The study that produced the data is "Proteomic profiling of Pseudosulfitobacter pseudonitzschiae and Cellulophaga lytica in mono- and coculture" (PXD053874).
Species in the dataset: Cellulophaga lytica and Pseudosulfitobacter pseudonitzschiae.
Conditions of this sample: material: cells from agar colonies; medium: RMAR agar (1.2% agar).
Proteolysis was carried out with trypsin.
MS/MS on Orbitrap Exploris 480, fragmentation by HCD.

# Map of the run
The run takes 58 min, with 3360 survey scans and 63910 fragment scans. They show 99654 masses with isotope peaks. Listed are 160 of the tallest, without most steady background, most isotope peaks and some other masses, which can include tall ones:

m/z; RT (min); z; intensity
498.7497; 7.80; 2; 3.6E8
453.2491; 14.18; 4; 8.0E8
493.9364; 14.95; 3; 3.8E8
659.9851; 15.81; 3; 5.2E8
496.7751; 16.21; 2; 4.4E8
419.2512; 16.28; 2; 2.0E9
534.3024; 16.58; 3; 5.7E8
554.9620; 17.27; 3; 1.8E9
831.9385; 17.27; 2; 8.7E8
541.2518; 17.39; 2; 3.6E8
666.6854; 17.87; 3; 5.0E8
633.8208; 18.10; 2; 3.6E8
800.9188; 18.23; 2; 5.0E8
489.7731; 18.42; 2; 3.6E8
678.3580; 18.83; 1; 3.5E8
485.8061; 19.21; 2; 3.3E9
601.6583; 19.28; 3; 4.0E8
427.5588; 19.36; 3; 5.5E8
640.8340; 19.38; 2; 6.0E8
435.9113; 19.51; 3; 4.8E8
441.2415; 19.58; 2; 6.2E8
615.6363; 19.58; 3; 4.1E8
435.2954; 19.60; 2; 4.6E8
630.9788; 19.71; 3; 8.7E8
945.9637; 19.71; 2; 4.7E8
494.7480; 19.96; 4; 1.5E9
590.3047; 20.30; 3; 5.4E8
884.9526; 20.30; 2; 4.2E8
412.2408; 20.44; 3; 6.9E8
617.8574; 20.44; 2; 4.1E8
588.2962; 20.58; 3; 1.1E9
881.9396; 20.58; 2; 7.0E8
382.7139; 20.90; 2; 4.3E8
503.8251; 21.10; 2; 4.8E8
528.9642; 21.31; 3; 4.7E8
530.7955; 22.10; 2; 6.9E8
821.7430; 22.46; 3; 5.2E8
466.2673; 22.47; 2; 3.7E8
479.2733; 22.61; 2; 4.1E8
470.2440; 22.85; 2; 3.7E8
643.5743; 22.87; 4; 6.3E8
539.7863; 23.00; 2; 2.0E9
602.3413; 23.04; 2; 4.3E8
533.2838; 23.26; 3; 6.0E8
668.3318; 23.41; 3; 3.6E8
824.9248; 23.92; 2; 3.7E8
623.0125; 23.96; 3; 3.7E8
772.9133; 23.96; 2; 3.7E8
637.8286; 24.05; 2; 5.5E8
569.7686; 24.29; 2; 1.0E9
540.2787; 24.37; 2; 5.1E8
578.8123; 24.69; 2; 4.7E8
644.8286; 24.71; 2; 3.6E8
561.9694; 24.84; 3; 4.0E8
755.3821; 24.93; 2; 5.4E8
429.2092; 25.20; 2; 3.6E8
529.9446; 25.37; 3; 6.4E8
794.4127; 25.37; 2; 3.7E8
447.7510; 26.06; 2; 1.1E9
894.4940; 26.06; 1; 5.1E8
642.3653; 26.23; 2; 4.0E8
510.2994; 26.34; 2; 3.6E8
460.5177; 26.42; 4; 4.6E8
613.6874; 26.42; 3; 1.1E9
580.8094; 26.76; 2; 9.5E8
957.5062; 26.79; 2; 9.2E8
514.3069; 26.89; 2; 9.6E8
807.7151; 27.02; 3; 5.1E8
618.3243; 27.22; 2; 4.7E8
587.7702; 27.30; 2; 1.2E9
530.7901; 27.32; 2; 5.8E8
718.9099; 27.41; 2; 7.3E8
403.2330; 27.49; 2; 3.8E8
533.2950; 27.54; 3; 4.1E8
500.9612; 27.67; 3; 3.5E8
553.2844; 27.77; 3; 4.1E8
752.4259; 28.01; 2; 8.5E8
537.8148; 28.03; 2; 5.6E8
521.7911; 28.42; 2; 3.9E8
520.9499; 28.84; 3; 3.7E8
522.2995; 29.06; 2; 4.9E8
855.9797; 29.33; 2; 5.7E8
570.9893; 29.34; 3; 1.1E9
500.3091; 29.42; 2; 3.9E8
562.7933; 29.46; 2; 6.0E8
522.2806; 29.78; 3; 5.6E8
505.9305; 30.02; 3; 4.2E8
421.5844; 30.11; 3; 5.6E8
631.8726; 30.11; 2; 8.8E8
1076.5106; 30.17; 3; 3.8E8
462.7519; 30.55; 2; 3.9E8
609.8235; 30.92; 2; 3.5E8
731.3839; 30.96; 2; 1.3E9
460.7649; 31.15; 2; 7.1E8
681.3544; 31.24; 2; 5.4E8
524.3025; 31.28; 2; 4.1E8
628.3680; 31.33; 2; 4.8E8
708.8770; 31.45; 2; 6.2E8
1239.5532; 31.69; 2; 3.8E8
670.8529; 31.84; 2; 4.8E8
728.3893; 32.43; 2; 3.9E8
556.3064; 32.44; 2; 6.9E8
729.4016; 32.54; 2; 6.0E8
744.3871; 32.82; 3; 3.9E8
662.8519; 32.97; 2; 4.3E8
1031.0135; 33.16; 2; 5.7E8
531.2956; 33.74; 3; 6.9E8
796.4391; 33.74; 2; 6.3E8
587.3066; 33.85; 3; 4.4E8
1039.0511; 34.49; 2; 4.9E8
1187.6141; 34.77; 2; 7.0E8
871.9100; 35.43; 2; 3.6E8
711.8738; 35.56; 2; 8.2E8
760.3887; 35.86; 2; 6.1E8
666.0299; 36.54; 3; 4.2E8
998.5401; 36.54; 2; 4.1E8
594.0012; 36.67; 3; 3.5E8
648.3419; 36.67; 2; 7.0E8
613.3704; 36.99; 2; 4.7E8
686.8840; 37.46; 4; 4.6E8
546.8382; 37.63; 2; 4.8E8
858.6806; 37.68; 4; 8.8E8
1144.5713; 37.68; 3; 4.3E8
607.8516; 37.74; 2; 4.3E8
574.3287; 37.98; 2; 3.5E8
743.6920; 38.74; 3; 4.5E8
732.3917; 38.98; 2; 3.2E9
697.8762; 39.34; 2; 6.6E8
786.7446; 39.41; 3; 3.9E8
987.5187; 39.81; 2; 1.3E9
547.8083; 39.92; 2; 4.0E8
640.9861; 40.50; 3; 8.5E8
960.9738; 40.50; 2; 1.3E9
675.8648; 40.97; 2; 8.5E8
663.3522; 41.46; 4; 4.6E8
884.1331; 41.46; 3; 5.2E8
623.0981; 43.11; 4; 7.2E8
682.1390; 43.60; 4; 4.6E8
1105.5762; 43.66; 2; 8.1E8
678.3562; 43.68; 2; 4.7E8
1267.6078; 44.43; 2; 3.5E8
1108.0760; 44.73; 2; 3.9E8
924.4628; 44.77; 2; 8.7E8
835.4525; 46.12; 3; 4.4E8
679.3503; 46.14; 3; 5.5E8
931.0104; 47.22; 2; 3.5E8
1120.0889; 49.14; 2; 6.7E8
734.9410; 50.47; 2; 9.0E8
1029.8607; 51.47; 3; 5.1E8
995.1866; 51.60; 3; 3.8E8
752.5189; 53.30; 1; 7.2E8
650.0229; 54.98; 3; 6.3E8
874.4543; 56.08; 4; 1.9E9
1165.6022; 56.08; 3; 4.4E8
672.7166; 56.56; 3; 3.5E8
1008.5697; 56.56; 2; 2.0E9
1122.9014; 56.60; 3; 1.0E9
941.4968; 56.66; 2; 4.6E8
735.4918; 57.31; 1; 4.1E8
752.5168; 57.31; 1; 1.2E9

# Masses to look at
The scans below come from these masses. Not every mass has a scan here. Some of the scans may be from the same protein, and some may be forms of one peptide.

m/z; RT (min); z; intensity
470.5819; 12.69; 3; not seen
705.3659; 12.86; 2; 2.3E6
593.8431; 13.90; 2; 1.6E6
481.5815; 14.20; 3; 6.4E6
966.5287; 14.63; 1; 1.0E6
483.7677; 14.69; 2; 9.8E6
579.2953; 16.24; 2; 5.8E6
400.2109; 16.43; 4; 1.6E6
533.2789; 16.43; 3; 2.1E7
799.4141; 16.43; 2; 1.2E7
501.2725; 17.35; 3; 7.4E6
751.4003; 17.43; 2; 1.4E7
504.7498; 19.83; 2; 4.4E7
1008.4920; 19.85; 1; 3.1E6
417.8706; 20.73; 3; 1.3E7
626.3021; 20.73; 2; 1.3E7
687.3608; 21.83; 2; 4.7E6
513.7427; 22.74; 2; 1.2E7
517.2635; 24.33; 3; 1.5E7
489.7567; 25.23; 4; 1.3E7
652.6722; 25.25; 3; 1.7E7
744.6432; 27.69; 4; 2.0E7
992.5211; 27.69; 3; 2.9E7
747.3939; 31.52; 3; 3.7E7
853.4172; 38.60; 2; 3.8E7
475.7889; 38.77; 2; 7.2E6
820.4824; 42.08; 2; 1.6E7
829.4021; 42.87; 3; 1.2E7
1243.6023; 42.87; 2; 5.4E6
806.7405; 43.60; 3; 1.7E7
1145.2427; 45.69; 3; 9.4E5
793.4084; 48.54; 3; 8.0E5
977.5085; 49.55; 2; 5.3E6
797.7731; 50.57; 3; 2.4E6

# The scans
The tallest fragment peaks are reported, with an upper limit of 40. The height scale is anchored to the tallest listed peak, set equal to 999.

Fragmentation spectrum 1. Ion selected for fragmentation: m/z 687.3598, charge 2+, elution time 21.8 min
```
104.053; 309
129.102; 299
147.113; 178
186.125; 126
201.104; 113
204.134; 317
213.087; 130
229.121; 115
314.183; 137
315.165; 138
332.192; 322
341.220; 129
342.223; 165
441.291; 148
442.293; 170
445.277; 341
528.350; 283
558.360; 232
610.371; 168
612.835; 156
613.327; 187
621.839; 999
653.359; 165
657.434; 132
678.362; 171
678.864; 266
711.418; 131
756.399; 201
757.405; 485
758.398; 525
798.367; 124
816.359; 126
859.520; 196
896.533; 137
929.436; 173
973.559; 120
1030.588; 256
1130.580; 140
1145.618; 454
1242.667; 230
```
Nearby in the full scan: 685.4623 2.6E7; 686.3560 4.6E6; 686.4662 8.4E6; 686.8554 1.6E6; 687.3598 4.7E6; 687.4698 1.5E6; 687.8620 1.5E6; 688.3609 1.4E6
Fragment ions: 104.053 is immonium M, 129.102 is y1-H2O, 147.113 is y1, 186.125 is y2-H2O, 201.104 is a2, 204.134 is y2, 213.087 is int. PD, 314.183 is y3-H2O, 315.165 is y3-NH3, 332.192 is y3, 445.277 is y4, 558.360 is y5, 612.835 is y12-H2O++, 613.327 is y12-NH3++, 621.839 is y12++, 657.434 is y6, 816.359 is b8, 859.520 is y8, 929.436 is b9, 973.559 is y9, 1030.588 is y10, 1145.618 is y11, 1242.667 is y12
Interpretation: MPDGNTTVIIQGK
Probability: 99%

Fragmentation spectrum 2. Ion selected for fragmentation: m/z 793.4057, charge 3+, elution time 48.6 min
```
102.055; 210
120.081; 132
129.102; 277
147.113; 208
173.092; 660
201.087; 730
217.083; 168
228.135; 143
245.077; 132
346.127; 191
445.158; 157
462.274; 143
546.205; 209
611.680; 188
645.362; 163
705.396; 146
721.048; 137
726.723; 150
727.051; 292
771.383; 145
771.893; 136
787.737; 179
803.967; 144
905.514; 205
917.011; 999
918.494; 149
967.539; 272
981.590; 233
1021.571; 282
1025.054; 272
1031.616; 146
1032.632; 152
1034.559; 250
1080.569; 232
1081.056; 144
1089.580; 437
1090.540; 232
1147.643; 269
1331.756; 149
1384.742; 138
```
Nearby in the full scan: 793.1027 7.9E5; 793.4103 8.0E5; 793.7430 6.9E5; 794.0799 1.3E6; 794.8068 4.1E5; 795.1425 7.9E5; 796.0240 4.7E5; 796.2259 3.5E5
Fragment ions: 102.055 is immonium E, 120.081 is immonium F, 129.102 is y1-H2O, 147.113 is y1, 173.092 is a2, 201.087 is b2, 217.083 is int. DT, 245.077 is int. ED, 346.127 is int. EDT, 445.158 is b4, 462.274 is y4, 546.205 is b5, 705.396 is y6, 726.723 is y19+++, 727.051 is y19+++ iso1, 787.737 is precursor-NH3+++, 803.967 is y14++, 905.514 is y8, 917.011 is y16++, 967.539 is y17++, 1025.054 is y18++, 1034.559 is y9, 1080.569 is y19-H2O++, 1081.056 is y19-NH3++, 1089.580 is y19++, 1147.643 is y10, 1331.756 is y12
Interpretation: AEEDTPEFKAIIESIKDMALK
Probability: 90%

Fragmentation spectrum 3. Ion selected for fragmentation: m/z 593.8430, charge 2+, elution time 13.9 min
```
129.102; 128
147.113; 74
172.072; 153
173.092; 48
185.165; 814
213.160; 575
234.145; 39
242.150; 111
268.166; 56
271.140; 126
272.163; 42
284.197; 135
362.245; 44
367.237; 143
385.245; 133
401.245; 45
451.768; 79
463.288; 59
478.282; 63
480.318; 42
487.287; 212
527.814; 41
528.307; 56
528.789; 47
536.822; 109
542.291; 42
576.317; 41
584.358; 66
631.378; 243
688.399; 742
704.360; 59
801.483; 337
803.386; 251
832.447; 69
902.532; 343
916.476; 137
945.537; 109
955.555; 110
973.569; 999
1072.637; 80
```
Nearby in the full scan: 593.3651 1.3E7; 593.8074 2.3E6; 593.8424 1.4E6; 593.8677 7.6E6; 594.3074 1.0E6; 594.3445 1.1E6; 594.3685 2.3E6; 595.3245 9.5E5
Fragment ions: 129.102 is y1-H2O, 147.113 is y1, 234.145 is y2, 242.150 is b2, 528.789 is y9-NH3++, 704.360 is y6, 832.447 is y7, 945.537 is y8
Interpretation: LQLKNDIQSK
Probability: 90%
Likely co-fragmented peptide: IVATLGPATSKK, 2+, precursor 593.37. Ions: 213.160 is b2, 284.197 is b3, 385.245 is b4, 463.288 is y4, 631.378 is y6, 688.399 is y7, 801.483 is y8, 902.532 is y9, 973.569 is y10, 1072.637 is y11

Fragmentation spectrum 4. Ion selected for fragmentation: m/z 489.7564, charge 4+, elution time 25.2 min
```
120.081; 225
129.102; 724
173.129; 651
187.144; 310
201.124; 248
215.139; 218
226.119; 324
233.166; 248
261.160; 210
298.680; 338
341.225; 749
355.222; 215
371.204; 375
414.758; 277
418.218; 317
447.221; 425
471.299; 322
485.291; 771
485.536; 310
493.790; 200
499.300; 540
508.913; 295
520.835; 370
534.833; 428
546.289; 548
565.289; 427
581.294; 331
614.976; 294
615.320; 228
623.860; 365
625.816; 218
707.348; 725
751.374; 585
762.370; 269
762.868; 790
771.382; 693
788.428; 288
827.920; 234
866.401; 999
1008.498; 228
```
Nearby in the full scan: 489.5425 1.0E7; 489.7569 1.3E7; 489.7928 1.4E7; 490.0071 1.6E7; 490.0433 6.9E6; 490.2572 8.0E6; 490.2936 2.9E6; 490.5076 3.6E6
Fragment ions: 120.081 is immonium F, 187.144 is a2, 215.139 is b2, 418.218 is y3, 565.289 is y4, 581.294 is y14+++, 614.976 is y15+++, 625.816 is y10++, 707.348 is y11++, 762.370 is y12-H2O++, 762.868 is y12-NH3++, 771.382 is y12++, 827.920 is y13++, 1008.498 is y8
Interpretation: ITSIQYNKAEDKFGWR
Probability: 99%
Likely co-fragmented peptide: RVDKPIFLVVNKVDNAK, 4+, precursor 489.54. Ions: 371.204 is b3, 447.221 is y4, 499.300 is b4, 546.289 is y5, 788.428 is y7

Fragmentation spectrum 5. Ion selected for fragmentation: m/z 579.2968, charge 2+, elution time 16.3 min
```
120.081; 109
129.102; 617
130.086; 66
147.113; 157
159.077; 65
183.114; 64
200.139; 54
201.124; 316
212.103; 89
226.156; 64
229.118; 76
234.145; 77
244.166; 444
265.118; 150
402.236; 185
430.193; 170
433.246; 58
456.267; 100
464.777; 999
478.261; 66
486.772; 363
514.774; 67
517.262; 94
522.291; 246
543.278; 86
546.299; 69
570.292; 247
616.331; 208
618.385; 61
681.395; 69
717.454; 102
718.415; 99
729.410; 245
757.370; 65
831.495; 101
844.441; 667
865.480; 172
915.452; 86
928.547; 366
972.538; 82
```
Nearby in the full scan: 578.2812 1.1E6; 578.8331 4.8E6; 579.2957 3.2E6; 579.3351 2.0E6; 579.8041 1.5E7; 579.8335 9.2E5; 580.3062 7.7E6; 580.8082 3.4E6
Fragment ions: 120.081 is immonium F, 129.102 is y1-H2O, 130.086 is y1-NH3, 147.113 is y1, 234.145 is y2, 265.118 is a2, 433.246 is y7++, 514.774 is y8++, 570.292 is precursor-H2O++, 718.415 is y6, 865.480 is y7
Interpretation: EYFNKELSK
Probability: 99%
Likely co-fragmented peptide: DAKDIVDSAPK, 2+, precursor 579.80. Ions: 244.166 is y2, 402.236 is y4, 430.193 is b4, 517.262 is y5, 543.278 is b5, 616.331 is y6, 729.410 is y7, 757.370 is b7, 844.441 is y8, 972.538 is y9

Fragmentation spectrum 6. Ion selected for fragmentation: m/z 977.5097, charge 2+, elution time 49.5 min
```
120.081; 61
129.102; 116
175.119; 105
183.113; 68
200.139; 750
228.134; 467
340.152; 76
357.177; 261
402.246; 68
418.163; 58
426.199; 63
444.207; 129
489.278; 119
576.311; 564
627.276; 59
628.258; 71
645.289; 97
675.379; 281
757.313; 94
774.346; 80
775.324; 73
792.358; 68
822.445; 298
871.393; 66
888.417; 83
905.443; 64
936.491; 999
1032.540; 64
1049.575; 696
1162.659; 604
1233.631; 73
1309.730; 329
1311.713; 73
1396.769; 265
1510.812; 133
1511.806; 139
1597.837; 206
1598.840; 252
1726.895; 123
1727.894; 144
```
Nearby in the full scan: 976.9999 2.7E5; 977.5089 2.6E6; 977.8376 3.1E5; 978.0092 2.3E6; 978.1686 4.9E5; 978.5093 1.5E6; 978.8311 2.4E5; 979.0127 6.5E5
Fragment ions: 120.081 is immonium F, 175.119 is y1, 200.139 is a2, 228.134 is b2, 340.152 is b3-NH3, 357.177 is b3, 402.246 is y3, 426.199 is b4-H2O, 444.207 is b4, 489.278 is y4, 576.311 is y5, 627.276 is b6-H2O, 628.258 is b6-NH3, 645.289 is b6, 675.379 is y6, 774.346 is b7-H2O, 775.324 is b7-NH3, 792.358 is b7, 822.445 is y7, 888.417 is b8-NH3, 905.443 is b8, 936.491 is y8, 1032.540 is y9-NH3, 1049.575 is y9, 1162.659 is y10, 1309.730 is y11, 1396.769 is y12, 1510.812 is y13, 1511.806 is y13 iso1, 1597.837 is y14, 1598.840 is y14 iso1
Interpretation: NIESNSFLINFVSSNLR
Probability: 99%

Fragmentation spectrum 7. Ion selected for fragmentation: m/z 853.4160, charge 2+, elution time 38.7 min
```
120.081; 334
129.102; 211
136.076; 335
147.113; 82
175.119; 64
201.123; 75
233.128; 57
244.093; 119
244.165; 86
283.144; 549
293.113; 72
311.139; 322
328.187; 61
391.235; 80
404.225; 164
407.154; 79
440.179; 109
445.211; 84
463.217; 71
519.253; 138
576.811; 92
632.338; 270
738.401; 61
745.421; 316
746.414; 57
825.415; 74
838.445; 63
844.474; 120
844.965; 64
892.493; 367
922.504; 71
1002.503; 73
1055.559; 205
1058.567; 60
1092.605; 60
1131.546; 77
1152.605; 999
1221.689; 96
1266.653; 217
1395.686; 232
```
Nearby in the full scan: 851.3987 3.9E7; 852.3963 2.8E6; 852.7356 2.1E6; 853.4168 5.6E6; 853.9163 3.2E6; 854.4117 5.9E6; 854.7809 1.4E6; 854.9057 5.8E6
Fragment ions: nothing assigned
Interpretation: no confident match

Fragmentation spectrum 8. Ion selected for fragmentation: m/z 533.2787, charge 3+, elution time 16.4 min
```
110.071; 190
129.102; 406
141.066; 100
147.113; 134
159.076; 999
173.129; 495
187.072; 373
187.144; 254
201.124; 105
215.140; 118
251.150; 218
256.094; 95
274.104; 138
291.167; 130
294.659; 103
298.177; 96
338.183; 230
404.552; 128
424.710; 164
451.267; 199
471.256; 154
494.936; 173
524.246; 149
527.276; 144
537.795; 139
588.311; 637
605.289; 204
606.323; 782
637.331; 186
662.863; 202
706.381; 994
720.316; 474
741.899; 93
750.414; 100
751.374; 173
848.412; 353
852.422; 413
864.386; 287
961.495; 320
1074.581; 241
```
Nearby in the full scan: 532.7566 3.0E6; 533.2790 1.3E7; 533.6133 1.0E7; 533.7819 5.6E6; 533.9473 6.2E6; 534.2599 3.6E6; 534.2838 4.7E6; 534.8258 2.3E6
Fragment ions: 110.071 is immonium H, 129.102 is y1-H2O, 147.113 is y1, 159.076 is a2, 173.129 is int. SI-CO, 187.072 is b2, 201.124 is int. SI, 251.150 is int. IH, 256.094 is b3-H2O, 274.104 is b3, 291.167 is y3, 338.183 is int. SIH, 424.710 is y8++, 451.267 is int. SIHL, 471.256 is y13+++, 494.936 is y14+++, 524.246 is b5, 527.276 is precursor-H2O+++, 537.795 is y10++, 605.289 is y6, 606.323 is y11++, 637.331 is b6, 662.863 is y12++, 706.381 is y13++, 720.316 is y7, 741.899 is y14++, 750.414 is b7, 848.412 is y8, 961.495 is y9, 1074.581 is y10
Interpretation: DASIHLIKDANEGSK
Probability: 99%

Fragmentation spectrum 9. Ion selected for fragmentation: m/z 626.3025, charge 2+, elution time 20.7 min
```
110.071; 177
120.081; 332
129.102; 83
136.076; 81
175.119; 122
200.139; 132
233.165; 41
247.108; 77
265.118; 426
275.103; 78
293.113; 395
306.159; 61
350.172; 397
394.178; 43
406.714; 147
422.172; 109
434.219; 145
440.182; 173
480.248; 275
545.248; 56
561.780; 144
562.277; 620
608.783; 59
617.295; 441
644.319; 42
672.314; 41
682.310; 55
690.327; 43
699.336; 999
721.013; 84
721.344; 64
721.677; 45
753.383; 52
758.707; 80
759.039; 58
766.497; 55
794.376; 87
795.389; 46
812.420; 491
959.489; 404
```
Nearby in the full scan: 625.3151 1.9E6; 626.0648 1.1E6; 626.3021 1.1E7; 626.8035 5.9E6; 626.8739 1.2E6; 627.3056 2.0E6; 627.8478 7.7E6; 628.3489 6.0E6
Fragment ions: 110.071 is immonium H, 120.081 is immonium F, 136.076 is immonium Y, 175.119 is y1, 265.118 is a2, 275.103 is b2-H2O, 293.113 is b2, 306.159 is y2, 350.172 is y5++, 406.714 is y6++, 422.172 is b3-H2O, 434.219 is y3, 440.182 is b3, 480.248 is y7++, 545.248 is y4-NH3, 561.780 is y8++, 562.277 is y4, 617.295 is precursor-H2O++, 672.314 is b5-H2O, 682.310 is y5-NH3, 690.327 is b5, 699.336 is y5, 795.389 is y6-NH3, 812.420 is y6, 959.489 is y7
Interpretation: EYFLHQQMR
Probability: 99%

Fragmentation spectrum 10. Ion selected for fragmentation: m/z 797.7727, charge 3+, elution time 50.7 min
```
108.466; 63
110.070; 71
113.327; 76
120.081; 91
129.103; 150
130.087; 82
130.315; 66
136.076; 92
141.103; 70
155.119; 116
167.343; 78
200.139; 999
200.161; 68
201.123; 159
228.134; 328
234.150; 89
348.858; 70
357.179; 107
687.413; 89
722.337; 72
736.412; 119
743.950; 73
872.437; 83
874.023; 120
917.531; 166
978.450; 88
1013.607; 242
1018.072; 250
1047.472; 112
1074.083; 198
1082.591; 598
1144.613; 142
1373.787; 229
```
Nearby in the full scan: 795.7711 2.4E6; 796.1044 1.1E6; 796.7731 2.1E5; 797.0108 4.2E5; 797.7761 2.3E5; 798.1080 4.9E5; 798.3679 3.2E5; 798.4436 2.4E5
Against scan 6, this peptide measures about 437.29 Da heavier. Recurring here: that scan's b2 and b3. Shifted by that mass: that scan's y5 to 1013.607 (y9 here), y8 to 1373.787 (y12 here).
Fragment ions: 120.081 is immonium F, 129.103 is y1-H2O, 130.087 is y1-NH3, 200.139 is a2, 228.134 is b2, 357.179 is b3, 743.950 is y13++, 874.023 is y15++, 917.531 is y16++, 1013.607 is y9, 1018.072 is y18++, 1074.083 is y19-NH3++, 1082.591 is y19++, 1373.787 is y12
Interpretation: NIESNSFLINFVSSNLRLPVK
Probability: 90%

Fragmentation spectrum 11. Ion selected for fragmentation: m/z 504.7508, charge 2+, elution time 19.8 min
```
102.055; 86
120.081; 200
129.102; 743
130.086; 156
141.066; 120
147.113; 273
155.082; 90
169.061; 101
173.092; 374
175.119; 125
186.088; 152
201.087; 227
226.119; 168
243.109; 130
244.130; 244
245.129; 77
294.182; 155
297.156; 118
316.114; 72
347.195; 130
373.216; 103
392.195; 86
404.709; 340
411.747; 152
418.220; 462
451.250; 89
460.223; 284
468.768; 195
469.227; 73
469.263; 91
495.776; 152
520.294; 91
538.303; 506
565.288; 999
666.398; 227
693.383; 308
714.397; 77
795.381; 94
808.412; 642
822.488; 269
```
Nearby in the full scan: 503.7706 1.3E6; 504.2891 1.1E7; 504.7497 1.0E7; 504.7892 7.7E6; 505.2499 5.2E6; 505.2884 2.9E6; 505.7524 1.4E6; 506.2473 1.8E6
Fragment ions: 102.055 is immonium E, 120.081 is immonium F, 173.092 is a2, 175.119 is y1, 201.087 is b2, 244.130 is int. DK, 316.114 is b3, 347.195 is y5++, 404.709 is y6++, 418.220 is y3, 460.223 is y7-H2O++, 469.227 is y7++, 565.288 is y4, 693.383 is y5, 808.412 is y6
Interpretation: AEDKFGWR
Probability: 99%
Likely co-fragmented peptide: ANGVKPFFK, 2+, precursor 504.29. Ions: 147.113 is y1, 186.088 is b2, 243.109 is b3, 294.182 is y2, 538.303 is y4, 666.398 is y5, 714.397 is b7, 822.488 is y7

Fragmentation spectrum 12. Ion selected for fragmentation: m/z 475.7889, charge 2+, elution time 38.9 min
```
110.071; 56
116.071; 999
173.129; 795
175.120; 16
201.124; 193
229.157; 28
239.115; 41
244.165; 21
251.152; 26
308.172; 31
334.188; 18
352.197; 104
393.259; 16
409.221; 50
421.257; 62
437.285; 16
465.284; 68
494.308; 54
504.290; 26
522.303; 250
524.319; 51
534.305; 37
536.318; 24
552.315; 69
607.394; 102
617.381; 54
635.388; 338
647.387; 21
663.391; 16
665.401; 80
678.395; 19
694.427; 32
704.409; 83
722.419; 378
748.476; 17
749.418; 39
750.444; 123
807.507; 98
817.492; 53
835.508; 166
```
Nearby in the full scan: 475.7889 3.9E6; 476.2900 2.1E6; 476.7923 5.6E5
Fragment ions: nothing assigned
Interpretation: no reliable match

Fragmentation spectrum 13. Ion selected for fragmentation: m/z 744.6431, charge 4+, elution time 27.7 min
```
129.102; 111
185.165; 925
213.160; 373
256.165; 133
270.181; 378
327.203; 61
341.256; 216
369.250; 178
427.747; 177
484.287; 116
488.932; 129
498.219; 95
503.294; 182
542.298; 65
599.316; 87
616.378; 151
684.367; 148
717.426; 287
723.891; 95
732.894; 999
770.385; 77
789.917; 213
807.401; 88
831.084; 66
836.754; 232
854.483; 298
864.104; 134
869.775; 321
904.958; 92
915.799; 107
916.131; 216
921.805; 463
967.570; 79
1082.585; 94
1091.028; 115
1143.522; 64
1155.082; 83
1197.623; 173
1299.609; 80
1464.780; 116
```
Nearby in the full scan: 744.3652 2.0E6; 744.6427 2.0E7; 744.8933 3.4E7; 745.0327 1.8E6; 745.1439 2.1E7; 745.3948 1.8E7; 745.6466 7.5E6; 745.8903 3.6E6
Fragment ions: 185.165 is a2, 213.160 is b2, 256.165 is int. GVV, 270.181 is b3, 327.203 is int. GVVA, 341.256 is a4, 369.250 is b4, 427.747 is y8++, 484.287 is y9++, 488.932 is y14+++, 498.219 is int. PGIDD, 503.294 is y5, 599.316 is y11++, 616.378 is y6, 684.367 is y13++, 717.426 is y7, 723.891 is y14-H2O++, 732.894 is y14++, 770.385 is y21+++, 789.917 is y15++, 836.754 is y23+++, 854.483 is y8, 869.775 is y24+++, 904.958 is y17++, 921.805 is y26+++, 967.570 is y9, 1091.028 is y20++, 1155.082 is y21++, 1197.623 is y11, 1464.780 is y14
Interpretation: VIGVVAQKDEQTENPGIDDIHTLGTVAR
Probability: 99%

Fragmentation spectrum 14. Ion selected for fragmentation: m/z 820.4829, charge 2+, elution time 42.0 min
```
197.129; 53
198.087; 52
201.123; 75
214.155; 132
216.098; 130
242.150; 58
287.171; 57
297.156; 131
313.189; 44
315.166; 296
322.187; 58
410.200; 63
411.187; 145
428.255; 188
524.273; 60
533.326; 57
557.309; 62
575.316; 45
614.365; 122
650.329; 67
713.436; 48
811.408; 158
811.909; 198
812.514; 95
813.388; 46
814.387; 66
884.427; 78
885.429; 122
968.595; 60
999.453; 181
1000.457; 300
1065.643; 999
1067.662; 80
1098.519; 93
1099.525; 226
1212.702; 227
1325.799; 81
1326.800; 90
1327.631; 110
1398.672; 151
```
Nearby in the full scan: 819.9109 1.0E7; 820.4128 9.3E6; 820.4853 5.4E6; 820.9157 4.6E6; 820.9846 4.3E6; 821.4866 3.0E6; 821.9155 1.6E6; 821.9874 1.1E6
Fragment ions: 197.129 is int. VP, 198.087 is b2-H2O, 201.123 is int. TV, 216.098 is b2, 287.171 is a3, 297.156 is b3-H2O, 315.166 is b3, 428.255 is b4, 533.326 is y11++, 557.309 is b5-H2O, 575.316 is b5, 614.365 is y6, 713.436 is y7, 812.514 is y8, 968.595 is y10, 1065.643 is y11, 1212.702 is y12, 1325.799 is y13, 1326.800 is y13 iso1
Interpretation: NTVLFPGVVVPITAGR
Probability: 99%

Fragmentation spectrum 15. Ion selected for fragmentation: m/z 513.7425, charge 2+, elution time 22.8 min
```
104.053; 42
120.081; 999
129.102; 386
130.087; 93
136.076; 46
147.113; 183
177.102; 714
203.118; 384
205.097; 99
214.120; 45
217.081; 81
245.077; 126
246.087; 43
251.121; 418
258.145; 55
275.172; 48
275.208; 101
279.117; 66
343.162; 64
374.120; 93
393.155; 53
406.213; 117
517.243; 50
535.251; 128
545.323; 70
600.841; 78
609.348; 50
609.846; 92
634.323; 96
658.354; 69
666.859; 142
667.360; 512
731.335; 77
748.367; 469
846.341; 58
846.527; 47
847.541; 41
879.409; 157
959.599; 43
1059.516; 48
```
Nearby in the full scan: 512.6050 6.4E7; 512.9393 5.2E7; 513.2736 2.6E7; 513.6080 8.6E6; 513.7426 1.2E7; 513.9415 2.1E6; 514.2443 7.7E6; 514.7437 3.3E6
Fragment ions: 104.053 is immonium M, 120.081 is immonium F, 129.102 is y1-H2O, 130.087 is y1-NH3, 147.113 is y1, 214.120 is int. NV, 251.121 is a2, 258.145 is y2-NH3, 275.172 is y2, 279.117 is b2, 343.162 is int. NVE, 393.155 is b3, 406.213 is y3, 517.243 is y4-H2O, 535.251 is y4, 634.323 is y5, 731.335 is y6-NH3, 748.367 is y6, 879.409 is y7
Interpretation: FMNVEMQK
Probability: 99%

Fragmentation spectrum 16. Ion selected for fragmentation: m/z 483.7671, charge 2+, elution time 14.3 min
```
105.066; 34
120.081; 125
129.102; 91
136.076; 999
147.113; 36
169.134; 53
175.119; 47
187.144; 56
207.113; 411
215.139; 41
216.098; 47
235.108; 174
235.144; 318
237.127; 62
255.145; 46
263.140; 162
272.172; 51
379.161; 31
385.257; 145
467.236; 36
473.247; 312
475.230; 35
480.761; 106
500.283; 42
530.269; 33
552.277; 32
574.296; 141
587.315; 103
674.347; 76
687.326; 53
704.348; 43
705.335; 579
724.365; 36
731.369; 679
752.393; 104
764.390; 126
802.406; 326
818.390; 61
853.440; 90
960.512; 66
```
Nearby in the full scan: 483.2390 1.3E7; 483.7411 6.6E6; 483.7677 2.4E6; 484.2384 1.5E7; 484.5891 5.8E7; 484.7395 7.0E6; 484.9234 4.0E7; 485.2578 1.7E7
Fragment ions: 129.102 is y1-H2O, 136.076 is immonium Y, 147.113 is y1, 187.144 is a2, 215.139 is b2, 552.277 is y4, 752.393 is y6, 802.406 is b7-H2O, 853.440 is y7
Interpretation: ITSIQYNK
Probability: 99%
Likely co-fragmented peptide: YAGSSDLPR, 2+, precursor 483.24. Ions: 175.119 is y1, 235.108 is b2, 272.172 is y2, 379.161 is b4, 385.257 is y3, 500.283 is y4, 587.315 is y5, 674.347 is y6, 731.369 is y7

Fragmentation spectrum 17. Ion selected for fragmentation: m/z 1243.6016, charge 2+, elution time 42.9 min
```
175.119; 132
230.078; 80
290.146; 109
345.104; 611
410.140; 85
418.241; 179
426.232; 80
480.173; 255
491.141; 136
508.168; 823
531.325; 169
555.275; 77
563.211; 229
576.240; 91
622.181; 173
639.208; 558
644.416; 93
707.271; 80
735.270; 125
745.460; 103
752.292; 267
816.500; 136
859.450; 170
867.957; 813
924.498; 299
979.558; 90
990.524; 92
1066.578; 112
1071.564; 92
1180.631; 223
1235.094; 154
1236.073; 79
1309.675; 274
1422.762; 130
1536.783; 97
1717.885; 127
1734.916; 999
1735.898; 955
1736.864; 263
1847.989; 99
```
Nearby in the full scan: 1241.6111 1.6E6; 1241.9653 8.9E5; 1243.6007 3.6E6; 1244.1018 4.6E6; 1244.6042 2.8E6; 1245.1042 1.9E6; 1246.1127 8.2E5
Fragment ions: 175.119 is y1, 230.078 is b2, 290.146 is y2, 345.104 is b3, 410.140 is int. DYM, 418.241 is y3, 426.232 is int. LPTN, 480.173 is a4, 491.141 is b4-NH3, 508.168 is b4, 531.325 is y4, 555.275 is int. PTNLE, 622.181 is b5-NH3, 639.208 is b5, 644.416 is y5, 735.270 is b6-NH3, 745.460 is y6, 752.292 is b6, 816.500 is y7, 859.450 is y15-NH3++, 867.957 is y15++, 924.498 is y16++, 979.558 is y8, 1180.631 is y10, 1235.094 is precursor-NH3++, 1309.675 is y11, 1422.762 is y12, 1717.885 is y15-NH3, 1734.916 is y15, 1847.989 is y16
Interpretation: DNDYMLPTNLENSYATLLKDR
Probability: 99%

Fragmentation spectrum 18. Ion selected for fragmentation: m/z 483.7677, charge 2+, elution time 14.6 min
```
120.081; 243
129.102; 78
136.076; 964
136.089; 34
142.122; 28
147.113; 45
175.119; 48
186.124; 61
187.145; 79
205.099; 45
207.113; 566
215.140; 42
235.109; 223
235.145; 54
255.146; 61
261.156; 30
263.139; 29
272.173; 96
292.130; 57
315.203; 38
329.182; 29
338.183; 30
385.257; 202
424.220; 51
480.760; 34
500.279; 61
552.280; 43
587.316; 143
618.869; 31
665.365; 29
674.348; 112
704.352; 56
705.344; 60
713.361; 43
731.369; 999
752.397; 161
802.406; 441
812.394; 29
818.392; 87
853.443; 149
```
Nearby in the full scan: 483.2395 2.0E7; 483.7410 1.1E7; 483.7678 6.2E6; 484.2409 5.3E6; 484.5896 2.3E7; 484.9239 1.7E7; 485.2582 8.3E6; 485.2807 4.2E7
The same precursor as scan 16 and at about the same time. Shared peaks include scan 16's b2, y1, y4, y6 and y7.
Fragment ions: 129.102 is y1-H2O, 136.076 is immonium Y, 147.113 is y1, 187.145 is a2, 215.140 is b2, 261.156 is y2, 329.182 is int. SIQ, 424.220 is y3, 552.280 is y4, 665.365 is y5, 752.397 is y6, 802.406 is b7-H2O, 853.443 is y7
Interpretation: ITSIQYNK
Probability: 99%
Likely co-fragmented peptide: YAGSSDLPR, 2+, precursor 483.24. Ions: 175.119 is y1, 235.109 is b2, 272.173 is y2, 292.130 is b3, 385.257 is y3, 587.316 is y5, 674.348 is y6, 731.369 is y7

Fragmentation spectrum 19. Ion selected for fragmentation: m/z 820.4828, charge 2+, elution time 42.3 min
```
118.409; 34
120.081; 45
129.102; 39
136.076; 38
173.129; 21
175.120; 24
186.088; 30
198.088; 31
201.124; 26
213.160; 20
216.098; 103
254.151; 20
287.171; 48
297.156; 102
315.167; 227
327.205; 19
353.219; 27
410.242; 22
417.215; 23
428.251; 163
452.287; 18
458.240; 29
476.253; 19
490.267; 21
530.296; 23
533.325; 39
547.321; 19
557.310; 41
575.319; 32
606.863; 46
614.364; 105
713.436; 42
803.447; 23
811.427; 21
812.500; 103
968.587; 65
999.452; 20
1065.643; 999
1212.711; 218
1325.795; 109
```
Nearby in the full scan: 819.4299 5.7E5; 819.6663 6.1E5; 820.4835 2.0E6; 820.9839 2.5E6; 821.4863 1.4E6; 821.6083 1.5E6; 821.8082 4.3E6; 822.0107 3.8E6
The same precursor as scan 14 and at about the same time. Shared peaks include that scan's y6, y7, y8, y10, y11, y11++, y12 and y13.
Fragment ions: 120.081 is immonium F, 173.129 is int. TV-CO, 175.120 is y1, 198.088 is b2-H2O, 201.124 is int. TV, 213.160 is int. VL, 216.098 is b2, 254.151 is int. PGV, 287.171 is a3, 297.156 is b3-H2O, 315.167 is b3, 353.219 is int. PGVV, 410.242 is b4-H2O, 428.251 is b4, 452.287 is int. PGVVV, 533.325 is y11++, 547.321 is a5, 557.310 is b5-H2O, 575.319 is b5, 606.863 is y12++, 614.364 is y6, 713.436 is y7, 812.500 is y8, 968.587 is y10, 1065.643 is y11, 1212.711 is y12, 1325.795 is y13
Interpretation: NTVLFPGVVVPITAGR
Probability: 99%

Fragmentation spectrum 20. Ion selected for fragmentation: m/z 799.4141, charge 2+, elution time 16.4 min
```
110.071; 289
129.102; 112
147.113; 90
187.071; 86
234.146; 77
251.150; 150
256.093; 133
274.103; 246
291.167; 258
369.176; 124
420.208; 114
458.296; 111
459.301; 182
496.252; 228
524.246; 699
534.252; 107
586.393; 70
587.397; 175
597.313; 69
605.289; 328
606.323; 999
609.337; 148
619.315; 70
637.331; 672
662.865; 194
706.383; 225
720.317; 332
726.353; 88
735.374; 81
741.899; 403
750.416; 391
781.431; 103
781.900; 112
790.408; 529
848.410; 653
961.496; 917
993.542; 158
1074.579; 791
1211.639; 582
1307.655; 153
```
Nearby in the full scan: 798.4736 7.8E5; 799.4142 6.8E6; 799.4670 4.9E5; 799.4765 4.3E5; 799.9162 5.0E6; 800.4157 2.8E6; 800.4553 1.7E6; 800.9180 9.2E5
The same neutral mass as scan 8, at another charge and at about the same time. Shared peaks include scan 8's y7, y8, y9, y10, y11++, y12++, y13++ and y14++.
Fragment ions: 110.071 is immonium H, 129.102 is y1-H2O, 147.113 is y1, 187.071 is b2, 234.146 is y2, 251.150 is int. IH, 256.093 is b3-H2O, 274.103 is b3, 291.167 is y3, 369.176 is b4-H2O, 420.208 is y4, 496.252 is a5, 524.246 is b5, 534.252 is y5, 597.313 is y11-H2O++, 605.289 is y6, 606.323 is y11++, 609.337 is a6, 619.315 is b6-H2O, 637.331 is b6, 662.865 is y12++, 706.383 is y13++, 720.317 is y7, 726.353 is b14++, 741.899 is y14++, 750.416 is b7, 790.408 is precursor-H2O++, 848.410 is y8, 961.496 is y9, 993.542 is b9, 1074.579 is y10, 1211.639 is y11, 1307.655 is b12
Interpretation: DASIHLIKDANEGSK
Probability: 99%

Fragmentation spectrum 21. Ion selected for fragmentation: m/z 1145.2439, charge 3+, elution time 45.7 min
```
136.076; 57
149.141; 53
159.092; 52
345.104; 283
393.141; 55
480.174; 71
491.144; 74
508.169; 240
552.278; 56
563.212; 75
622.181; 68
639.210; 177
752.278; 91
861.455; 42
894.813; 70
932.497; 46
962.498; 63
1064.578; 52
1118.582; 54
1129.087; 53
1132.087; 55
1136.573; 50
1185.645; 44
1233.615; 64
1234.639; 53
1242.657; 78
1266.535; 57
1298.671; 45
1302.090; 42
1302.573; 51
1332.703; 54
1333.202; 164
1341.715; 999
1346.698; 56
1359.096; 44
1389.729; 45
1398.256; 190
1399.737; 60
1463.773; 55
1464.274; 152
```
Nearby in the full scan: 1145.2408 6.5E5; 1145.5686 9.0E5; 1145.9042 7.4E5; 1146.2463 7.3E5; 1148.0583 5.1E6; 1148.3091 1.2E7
Compared with scan 17, this peptide measures about 947.52 Da heavier. The peaks in common include scan 17's b3, b4 and b5. Moved by the same mass, divided by the ion's charge: that scan's y15++ to 1341.715 (y23++ here), y16++ to 1398.256 (y24++ here).
Fragment ions: 136.076 is immonium Y, 345.104 is b3, 393.141 is int. NDY, 480.174 is a4, 491.144 is b4-NH3, 508.169 is b4, 552.278 is y4, 622.181 is b5-NH3, 639.210 is b5, 1064.578 is y18++, 1129.087 is y19++, 1185.645 is y20++, 1242.657 is y21++, 1332.703 is y23-H2O++, 1333.202 is y23-NH3++, 1341.715 is y23++, 1389.729 is y24-NH3++, 1398.256 is y24++, 1463.773 is y25++, 1464.274 is y25++ iso1
Interpretation: DNDYMLPTNLENSYATLLKDRITSIQYNK
Probability: 90%
Likely co-fragmented peptide: FFIDTANLAQIKEAQELGVLDGVTTNPSLMAK, 3+, precursor 1145.60. Ions: 861.455 is y8, 962.498 is y9, 1118.582 is y11, 1233.615 is y12, 1346.698 is y13

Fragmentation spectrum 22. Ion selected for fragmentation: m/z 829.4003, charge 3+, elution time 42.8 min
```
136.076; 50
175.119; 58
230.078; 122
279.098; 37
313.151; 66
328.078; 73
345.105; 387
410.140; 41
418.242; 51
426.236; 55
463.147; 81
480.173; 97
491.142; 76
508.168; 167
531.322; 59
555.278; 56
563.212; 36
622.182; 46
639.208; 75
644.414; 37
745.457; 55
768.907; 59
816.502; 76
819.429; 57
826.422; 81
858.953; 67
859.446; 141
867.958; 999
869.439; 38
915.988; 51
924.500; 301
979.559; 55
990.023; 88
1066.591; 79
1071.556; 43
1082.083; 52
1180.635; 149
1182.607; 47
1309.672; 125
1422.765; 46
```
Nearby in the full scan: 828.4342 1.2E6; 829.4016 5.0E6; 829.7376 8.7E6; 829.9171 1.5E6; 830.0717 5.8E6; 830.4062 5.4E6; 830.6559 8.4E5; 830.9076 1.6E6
Same neutral mass as scan 17, in a different charge state and at about the same time. Recurring here: scan 17's y6, y7, y8, y10, y11, y12, y15++ and y16++.
Fragment ions: 136.076 is immonium Y, 175.119 is y1, 230.078 is b2, 279.098 is int. DY, 313.151 is int. PTN, 328.078 is b3-NH3, 345.105 is b3, 410.140 is int. DYM, 418.242 is y3, 426.236 is int. LPTN, 480.173 is a4, 491.142 is b4-NH3, 508.168 is b4, 531.322 is y4, 555.278 is int. PTNLE, 622.182 is b5-NH3, 639.208 is b5, 644.414 is y5, 745.457 is y6, 768.907 is y13++, 816.502 is y7, 819.429 is y14++, 858.953 is y15-H2O++, 859.446 is y15-NH3++, 867.958 is y15++, 915.988 is y16-NH3++, 924.500 is y16++, 979.559 is y8, 990.023 is y17++, 1066.591 is y9, 1071.556 is y18++, 1180.635 is y10, 1309.672 is y11, 1422.765 is y12
Interpretation: DNDYMLPTNLENSYATLLKDR
Probability: 99%

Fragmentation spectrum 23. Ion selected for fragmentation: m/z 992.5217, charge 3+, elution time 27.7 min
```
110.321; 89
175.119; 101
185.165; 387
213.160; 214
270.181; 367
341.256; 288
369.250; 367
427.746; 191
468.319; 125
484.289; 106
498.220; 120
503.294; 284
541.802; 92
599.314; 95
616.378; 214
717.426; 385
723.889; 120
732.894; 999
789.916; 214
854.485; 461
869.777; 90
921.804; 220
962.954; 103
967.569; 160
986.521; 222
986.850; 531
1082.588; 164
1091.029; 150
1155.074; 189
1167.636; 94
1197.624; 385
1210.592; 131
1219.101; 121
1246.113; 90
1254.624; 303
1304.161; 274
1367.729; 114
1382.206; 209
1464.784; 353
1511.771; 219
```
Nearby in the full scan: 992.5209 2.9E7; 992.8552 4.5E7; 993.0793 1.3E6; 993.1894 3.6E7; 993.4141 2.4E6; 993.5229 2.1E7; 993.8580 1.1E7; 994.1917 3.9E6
Same neutral mass as scan 13, at another charge and at about the same time. The peaks in common include that scan's y11, y11++, y14, y14++, y15++, y20++, y21++ and y26+++.
Fragment ions: 175.119 is y1, 185.165 is a2, 213.160 is b2, 270.181 is b3, 341.256 is a4, 369.250 is b4, 427.746 is y8++, 468.319 is b5, 484.289 is y9++, 498.220 is int. PGIDD, 503.294 is y5, 541.802 is y10++, 599.314 is y11++, 616.378 is y6, 717.426 is y7, 723.889 is y14-H2O++, 732.894 is y14++, 789.916 is y15++, 854.485 is y8, 921.804 is y26+++, 967.569 is y9, 986.521 is precursor-H2O+++, 986.850 is precursor-NH3+++, 1082.588 is y10, 1091.029 is y20++, 1155.074 is y21++, 1167.636 is b11, 1197.624 is y11, 1210.592 is y22-NH3++, 1219.101 is y22++, 1246.113 is y23-NH3++, 1254.624 is y23++, 1304.161 is y24++, 1367.729 is y13, 1382.206 is y26++, 1464.784 is y14, 1511.771 is b14
Interpretation: VIGVVAQKDEQTENPGIDDIHTLGTVAR
Probability: 99%

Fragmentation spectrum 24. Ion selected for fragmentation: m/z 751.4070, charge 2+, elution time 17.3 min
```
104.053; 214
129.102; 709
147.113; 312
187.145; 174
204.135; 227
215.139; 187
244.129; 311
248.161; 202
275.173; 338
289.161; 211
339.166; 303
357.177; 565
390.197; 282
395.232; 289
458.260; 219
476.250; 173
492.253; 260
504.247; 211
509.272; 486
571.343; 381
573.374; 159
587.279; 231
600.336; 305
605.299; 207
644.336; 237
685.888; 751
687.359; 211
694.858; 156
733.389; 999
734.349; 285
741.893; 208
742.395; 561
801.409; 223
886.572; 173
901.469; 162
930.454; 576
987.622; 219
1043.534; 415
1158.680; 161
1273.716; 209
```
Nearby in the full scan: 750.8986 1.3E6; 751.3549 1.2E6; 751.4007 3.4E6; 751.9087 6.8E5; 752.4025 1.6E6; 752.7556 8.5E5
Compared with scan 1, this peptide measures about 128.09 Da heavier. The peaks in common include scan 1's y1. Moved by the same mass, divided by the ion's charge: that scan's y4 to 573.374 (y5 here), y8 to 987.622 (y9 here), y10 to 1158.680 (y11 here), y11 to 1273.716 (y12 here), y12++ to 685.888 (y13++ here).
Fragment ions: 104.053 is immonium M, 129.102 is y1-H2O, 147.113 is y1, 573.374 is y5, 685.888 is y13++, 742.395 is precursor-H2O++, 886.572 is y8, 987.622 is y9, 1158.680 is y11, 1273.716 is y12
Interpretation: MPDGNTTVIIQGKK
Probability: 99%

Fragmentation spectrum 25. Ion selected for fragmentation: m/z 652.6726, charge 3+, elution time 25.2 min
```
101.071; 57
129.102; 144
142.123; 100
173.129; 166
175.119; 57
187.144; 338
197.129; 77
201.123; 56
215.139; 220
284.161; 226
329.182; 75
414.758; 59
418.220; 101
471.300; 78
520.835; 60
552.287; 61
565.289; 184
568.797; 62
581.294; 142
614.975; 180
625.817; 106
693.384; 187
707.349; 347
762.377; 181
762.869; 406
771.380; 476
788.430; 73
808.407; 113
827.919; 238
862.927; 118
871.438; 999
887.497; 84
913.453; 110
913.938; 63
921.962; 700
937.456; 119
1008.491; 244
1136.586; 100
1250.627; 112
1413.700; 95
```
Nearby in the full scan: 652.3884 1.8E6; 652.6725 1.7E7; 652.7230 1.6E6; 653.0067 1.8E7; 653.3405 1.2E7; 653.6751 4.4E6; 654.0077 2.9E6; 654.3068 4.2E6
Same neutral mass as scan 4, in a different charge state and at about the same time. The peaks in common include that scan's y4, y8, y10++, y11++, y12++, y13++, y14+++ and y15+++.
Fragment ions: 101.071 is immonium Q, 173.129 is int. SI-CO, 175.119 is y1, 187.144 is a2, 197.129 is b2-H2O, 201.123 is int. SI, 215.139 is b2, 284.161 is b3-H2O, 329.182 is int. SIQ, 418.220 is y3, 552.287 is y13+++, 565.289 is y4, 568.797 is y9++, 581.294 is y14+++, 614.975 is y15+++, 625.817 is y10++, 693.384 is y5, 707.349 is y11++, 762.377 is y12-H2O++, 762.869 is y12-NH3++, 771.380 is y12++, 808.407 is y6, 827.919 is y13++, 862.927 is y14-NH3++, 871.438 is y14++, 913.453 is y15-NH3++, 921.962 is y15++, 937.456 is y7, 1008.491 is y8, 1136.586 is y9, 1250.627 is y10, 1413.700 is y11
Interpretation: ITSIQYNKAEDKFGWR
Probability: 99%

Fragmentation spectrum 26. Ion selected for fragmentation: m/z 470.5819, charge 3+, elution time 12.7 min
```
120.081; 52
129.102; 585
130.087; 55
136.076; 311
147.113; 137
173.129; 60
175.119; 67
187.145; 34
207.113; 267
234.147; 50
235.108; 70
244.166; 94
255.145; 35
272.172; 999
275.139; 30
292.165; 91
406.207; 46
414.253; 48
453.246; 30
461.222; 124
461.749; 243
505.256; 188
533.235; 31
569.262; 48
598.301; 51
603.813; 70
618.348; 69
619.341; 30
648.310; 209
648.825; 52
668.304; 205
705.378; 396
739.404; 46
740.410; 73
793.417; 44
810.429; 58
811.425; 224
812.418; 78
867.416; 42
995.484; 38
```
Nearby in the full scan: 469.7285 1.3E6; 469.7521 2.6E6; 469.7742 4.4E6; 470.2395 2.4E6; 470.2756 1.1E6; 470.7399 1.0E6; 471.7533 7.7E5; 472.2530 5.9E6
Relative to scan 18, the neutral mass is about 443.20 Da heavier. Shared peaks include that scan's y1. Moved by the same mass: scan 18's y3 to 867.416 (y7 here), y4 to 995.484 (y8 here).
Fragment ions: 129.102 is y1-H2O, 130.087 is y1-NH3, 136.076 is immonium Y, 147.113 is y1, 187.145 is a2, 598.301 is y10++, 648.825 is y11++, 867.416 is y7, 995.484 is y8
Interpretation: ITSIQYNKAEDK
Probability: 90%

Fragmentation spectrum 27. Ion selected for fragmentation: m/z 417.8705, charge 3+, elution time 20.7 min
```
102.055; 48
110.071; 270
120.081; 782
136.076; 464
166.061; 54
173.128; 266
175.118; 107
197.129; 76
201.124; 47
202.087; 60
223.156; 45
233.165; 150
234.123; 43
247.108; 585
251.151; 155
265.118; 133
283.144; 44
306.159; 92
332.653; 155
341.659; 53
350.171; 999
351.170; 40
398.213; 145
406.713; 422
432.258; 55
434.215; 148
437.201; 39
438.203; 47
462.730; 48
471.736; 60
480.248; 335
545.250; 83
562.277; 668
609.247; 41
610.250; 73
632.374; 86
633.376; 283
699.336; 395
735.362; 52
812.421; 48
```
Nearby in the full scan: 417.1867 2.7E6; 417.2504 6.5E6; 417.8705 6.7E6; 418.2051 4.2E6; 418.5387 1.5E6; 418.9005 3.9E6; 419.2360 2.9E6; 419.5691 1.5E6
The same neutral mass as scan 9, at another charge and at about the same time. Recurring here: that scan's y2, y3, y4, y5, y5++, y6, y6++ and y7++.
Fragment ions: 102.055 is a1, 110.071 is immonium H, 120.081 is immonium F, 136.076 is immonium Y, 175.118 is y1, 223.156 is int. LH-CO, 251.151 is int. LH, 265.118 is a2, 306.159 is y2, 341.659 is y5-NH3++, 350.171 is y5++, 406.713 is y6++, 434.215 is y3, 471.736 is y7-NH3++, 480.248 is y7++, 545.250 is y4-NH3, 562.277 is y4, 699.336 is y5, 812.421 is y6
Interpretation: EYFLHQQMR
Probability: 99%

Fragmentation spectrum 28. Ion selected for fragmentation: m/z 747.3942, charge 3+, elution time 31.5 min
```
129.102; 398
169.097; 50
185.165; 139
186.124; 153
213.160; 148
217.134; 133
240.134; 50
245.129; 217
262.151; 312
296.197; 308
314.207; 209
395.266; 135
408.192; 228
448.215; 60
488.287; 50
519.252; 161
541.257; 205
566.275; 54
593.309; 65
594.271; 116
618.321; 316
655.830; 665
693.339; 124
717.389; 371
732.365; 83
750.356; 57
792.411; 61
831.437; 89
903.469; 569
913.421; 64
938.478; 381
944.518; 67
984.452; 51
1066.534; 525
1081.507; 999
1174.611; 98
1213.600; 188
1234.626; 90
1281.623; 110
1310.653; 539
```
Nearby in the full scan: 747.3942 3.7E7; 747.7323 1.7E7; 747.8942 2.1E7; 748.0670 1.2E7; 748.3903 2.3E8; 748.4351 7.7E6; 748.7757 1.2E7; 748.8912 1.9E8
Fragment ions: 732.365 is b6, 831.437 is b7, 938.478 is y8, 944.518 is b8, 1174.611 is b10
Interpretation: RFEVAEVLTEKPYMTATVR
Probability: 90%

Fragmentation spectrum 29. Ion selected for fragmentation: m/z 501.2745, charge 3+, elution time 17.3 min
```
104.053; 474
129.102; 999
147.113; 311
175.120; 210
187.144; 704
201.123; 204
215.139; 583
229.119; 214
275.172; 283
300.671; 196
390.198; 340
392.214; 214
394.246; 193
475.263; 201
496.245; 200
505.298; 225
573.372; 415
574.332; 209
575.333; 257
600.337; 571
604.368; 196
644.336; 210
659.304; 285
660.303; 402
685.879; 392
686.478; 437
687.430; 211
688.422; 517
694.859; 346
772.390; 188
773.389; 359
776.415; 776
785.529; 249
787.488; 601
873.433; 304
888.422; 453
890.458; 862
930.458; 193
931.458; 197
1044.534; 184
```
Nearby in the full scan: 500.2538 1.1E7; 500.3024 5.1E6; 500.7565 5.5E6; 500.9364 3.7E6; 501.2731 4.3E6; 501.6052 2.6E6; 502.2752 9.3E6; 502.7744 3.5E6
Same neutral mass as scan 24, in a different charge state and at about the same time. Shared peaks include that scan's y1, y5 and y13++.
Fragment ions: 104.053 is immonium M, 129.102 is y1-H2O, 147.113 is y1, 573.372 is y5, 685.879 is y13++, 785.529 is y7
Interpretation: MPDGNTTVIIQGKK
Probability: 90%

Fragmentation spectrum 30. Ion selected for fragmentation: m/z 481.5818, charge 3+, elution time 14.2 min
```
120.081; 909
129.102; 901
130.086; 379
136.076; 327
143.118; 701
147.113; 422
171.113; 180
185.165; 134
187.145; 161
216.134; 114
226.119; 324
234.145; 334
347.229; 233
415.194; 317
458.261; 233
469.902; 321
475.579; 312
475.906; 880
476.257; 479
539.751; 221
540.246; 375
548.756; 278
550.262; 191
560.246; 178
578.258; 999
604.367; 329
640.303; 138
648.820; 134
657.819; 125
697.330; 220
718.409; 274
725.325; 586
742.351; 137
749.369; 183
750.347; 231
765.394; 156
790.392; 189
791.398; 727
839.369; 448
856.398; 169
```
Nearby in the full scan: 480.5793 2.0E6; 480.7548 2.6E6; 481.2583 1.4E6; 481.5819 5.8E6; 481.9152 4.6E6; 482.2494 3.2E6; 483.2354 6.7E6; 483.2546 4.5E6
Compared with scan 5, the neutral mass is about 285.14 Da heavier. The peaks in common include that scan's y1, y2 and y6.
Fragment ions: 120.081 is immonium F, 129.102 is y1-H2O, 130.086 is y1-NH3, 136.076 is immonium Y, 147.113 is y1, 216.134 is y2-H2O, 234.145 is y2, 347.229 is y3, 415.194 is b3, 458.261 is y4-H2O, 475.579 is precursor-H2O+++, 475.906 is precursor-NH3+++, 539.751 is b8-H2O++, 540.246 is b8-NH3++, 548.756 is b8++, 550.262 is a4, 560.246 is b4-H2O, 578.258 is b4, 604.367 is y5, 640.303 is b10-NH3++, 648.820 is b10++, 697.330 is a5, 718.409 is y6, 725.325 is b5, 839.369 is b6
Interpretation: EREYFNKELSK
Probability: 99%

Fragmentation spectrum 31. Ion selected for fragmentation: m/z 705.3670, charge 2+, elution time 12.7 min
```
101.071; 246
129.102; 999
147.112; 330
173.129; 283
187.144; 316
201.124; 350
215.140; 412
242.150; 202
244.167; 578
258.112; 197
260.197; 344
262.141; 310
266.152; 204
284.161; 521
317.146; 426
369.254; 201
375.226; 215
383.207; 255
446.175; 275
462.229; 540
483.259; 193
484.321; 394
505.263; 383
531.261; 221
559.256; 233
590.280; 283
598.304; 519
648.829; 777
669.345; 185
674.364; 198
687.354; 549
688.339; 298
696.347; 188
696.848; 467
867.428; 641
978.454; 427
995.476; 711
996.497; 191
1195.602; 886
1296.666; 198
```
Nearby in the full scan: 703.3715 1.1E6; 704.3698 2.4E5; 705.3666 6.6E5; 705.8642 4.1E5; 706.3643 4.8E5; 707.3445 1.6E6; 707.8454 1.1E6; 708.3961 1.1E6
The same neutral mass as scan 26, at another charge and at about the same time. Recurring here: scan 26's y1, y7, y8, y10++ and y11++.
Fragment ions: 101.071 is immonium Q, 129.102 is y1-H2O, 147.112 is y1, 173.129 is int. SI-CO, 187.144 is a2, 201.124 is int. SI, 215.140 is b2, 242.150 is int. IQ, 262.141 is y2, 284.161 is b3-H2O, 598.304 is y10++, 648.829 is y11++, 696.848 is precursor-NH3++, 867.428 is y7, 978.454 is y8-NH3, 995.476 is y8, 1195.602 is y10
Interpretation: ITSIQYNKAEDK
Probability: 99%

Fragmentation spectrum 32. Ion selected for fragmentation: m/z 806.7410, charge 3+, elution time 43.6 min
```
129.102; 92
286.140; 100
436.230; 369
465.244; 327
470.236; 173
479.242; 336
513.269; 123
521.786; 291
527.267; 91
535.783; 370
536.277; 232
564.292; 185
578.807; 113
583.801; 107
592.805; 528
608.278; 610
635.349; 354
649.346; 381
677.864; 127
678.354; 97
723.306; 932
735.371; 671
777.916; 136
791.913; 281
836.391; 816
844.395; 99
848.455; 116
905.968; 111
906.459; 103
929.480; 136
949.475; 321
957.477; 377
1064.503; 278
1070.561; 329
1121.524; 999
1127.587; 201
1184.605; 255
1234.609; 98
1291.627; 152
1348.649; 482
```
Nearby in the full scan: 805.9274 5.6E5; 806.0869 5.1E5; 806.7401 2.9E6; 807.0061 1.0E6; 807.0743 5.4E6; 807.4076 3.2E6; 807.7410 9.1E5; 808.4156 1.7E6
Fragment ions: 129.102 is a2, 608.278 is y5, 723.306 is y6, 836.391 is y7
Interpretation: VGVDFPAGPLGIAQEMLDANM[+15.9949]TR
Probability: 30%

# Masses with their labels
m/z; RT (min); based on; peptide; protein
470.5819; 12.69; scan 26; ITSIQYNKAEDK; Branched-chain-amino-acid aminotransferase (F0RHR3)
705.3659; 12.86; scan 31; ITSIQYNKAEDK; Branched-chain-amino-acid aminotransferase (F0RHR3)
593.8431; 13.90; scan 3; LQLKNDIQSK; lon
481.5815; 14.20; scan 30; EREYFNKELSK; lon
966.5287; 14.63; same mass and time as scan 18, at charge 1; ITSIQYNK; Branched-chain-amino-acid aminotransferase (F0RHR3)
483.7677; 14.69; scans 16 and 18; ITSIQYNK; Branched-chain-amino-acid aminotransferase (F0RHR3)
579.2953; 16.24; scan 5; EYFNKELSK; lon
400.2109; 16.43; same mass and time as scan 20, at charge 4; DASIHLIKDANEGSK; lon
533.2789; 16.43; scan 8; DASIHLIKDANEGSK; lon
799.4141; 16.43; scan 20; DASIHLIKDANEGSK; lon
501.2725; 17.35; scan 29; MPDGNTTVIIQGKK; lon
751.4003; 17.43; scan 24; MPDGNTTVIIQGKK; lon
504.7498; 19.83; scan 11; AEDKFGWR; Branched-chain-amino-acid aminotransferase (F0RHR3)
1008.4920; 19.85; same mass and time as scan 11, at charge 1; AEDKFGWR; Branched-chain-amino-acid aminotransferase (F0RHR3)
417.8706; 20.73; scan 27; EYFLHQQMR; lon
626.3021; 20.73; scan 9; EYFLHQQMR; lon
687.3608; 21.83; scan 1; MPDGNTTVIIQGK; lon
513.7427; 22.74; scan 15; FMNVEMQK; lon
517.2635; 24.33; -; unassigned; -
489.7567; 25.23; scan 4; ITSIQYNKAEDKFGWR; Branched-chain-amino-acid aminotransferase (F0RHR3)
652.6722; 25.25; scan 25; ITSIQYNKAEDKFGWR; Branched-chain-amino-acid aminotransferase (F0RHR3)
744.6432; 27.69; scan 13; VIGVVAQKDEQTENPGIDDIHTLGTVAR; lon
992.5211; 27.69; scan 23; VIGVVAQKDEQTENPGIDDIHTLGTVAR; lon
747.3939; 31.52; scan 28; RFEVAEVLTEKPYMTATVR; lon
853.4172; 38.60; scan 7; unassigned; -
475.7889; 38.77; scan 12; unassigned; -
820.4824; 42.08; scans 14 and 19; NTVLFPGVVVPITAGR; lon
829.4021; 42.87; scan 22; DNDYMLPTNLENSYATLLKDR; Branched-chain-amino-acid aminotransferase (F0RHR3)
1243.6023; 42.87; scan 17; DNDYMLPTNLENSYATLLKDR; Branched-chain-amino-acid aminotransferase (F0RHR3)
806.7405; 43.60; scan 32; VGVDFPAGPLGIAQEMLDANM[+15.9949]TR (only a guess); -
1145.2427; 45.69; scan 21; DNDYMLPTNLENSYATLLKDRITSIQYNK; Branched-chain-amino-acid aminotransferase (F0RHR3)
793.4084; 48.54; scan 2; AEEDTPEFKAIIESIKDMALK; lon
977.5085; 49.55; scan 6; NIESNSFLINFVSSNLR; lon
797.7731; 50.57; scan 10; NIESNSFLINFVSSNLRLPVK; lon

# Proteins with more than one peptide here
- Scans 1, 2, 3, 5, 6, 8, 9, 10, 13, 14, 15, 19, 20, 23, 24, 27, 28, 29 and 30: 14 peptides of Lon protease (lon, F0RGJ1). These scans cover residues 48-106, 113-145, 152-172, 190-210, 231-248, 259-267 and 299-309 of its 814 residues.
- Scans 4, 11, 16, 17, 18, 21, 22, 25, 26 and 31: 6 peptides of Branched-chain-amino-acid aminotransferase (Celly_0337, F0RHR3). These scans cover residues 316-352 of its 356 residues.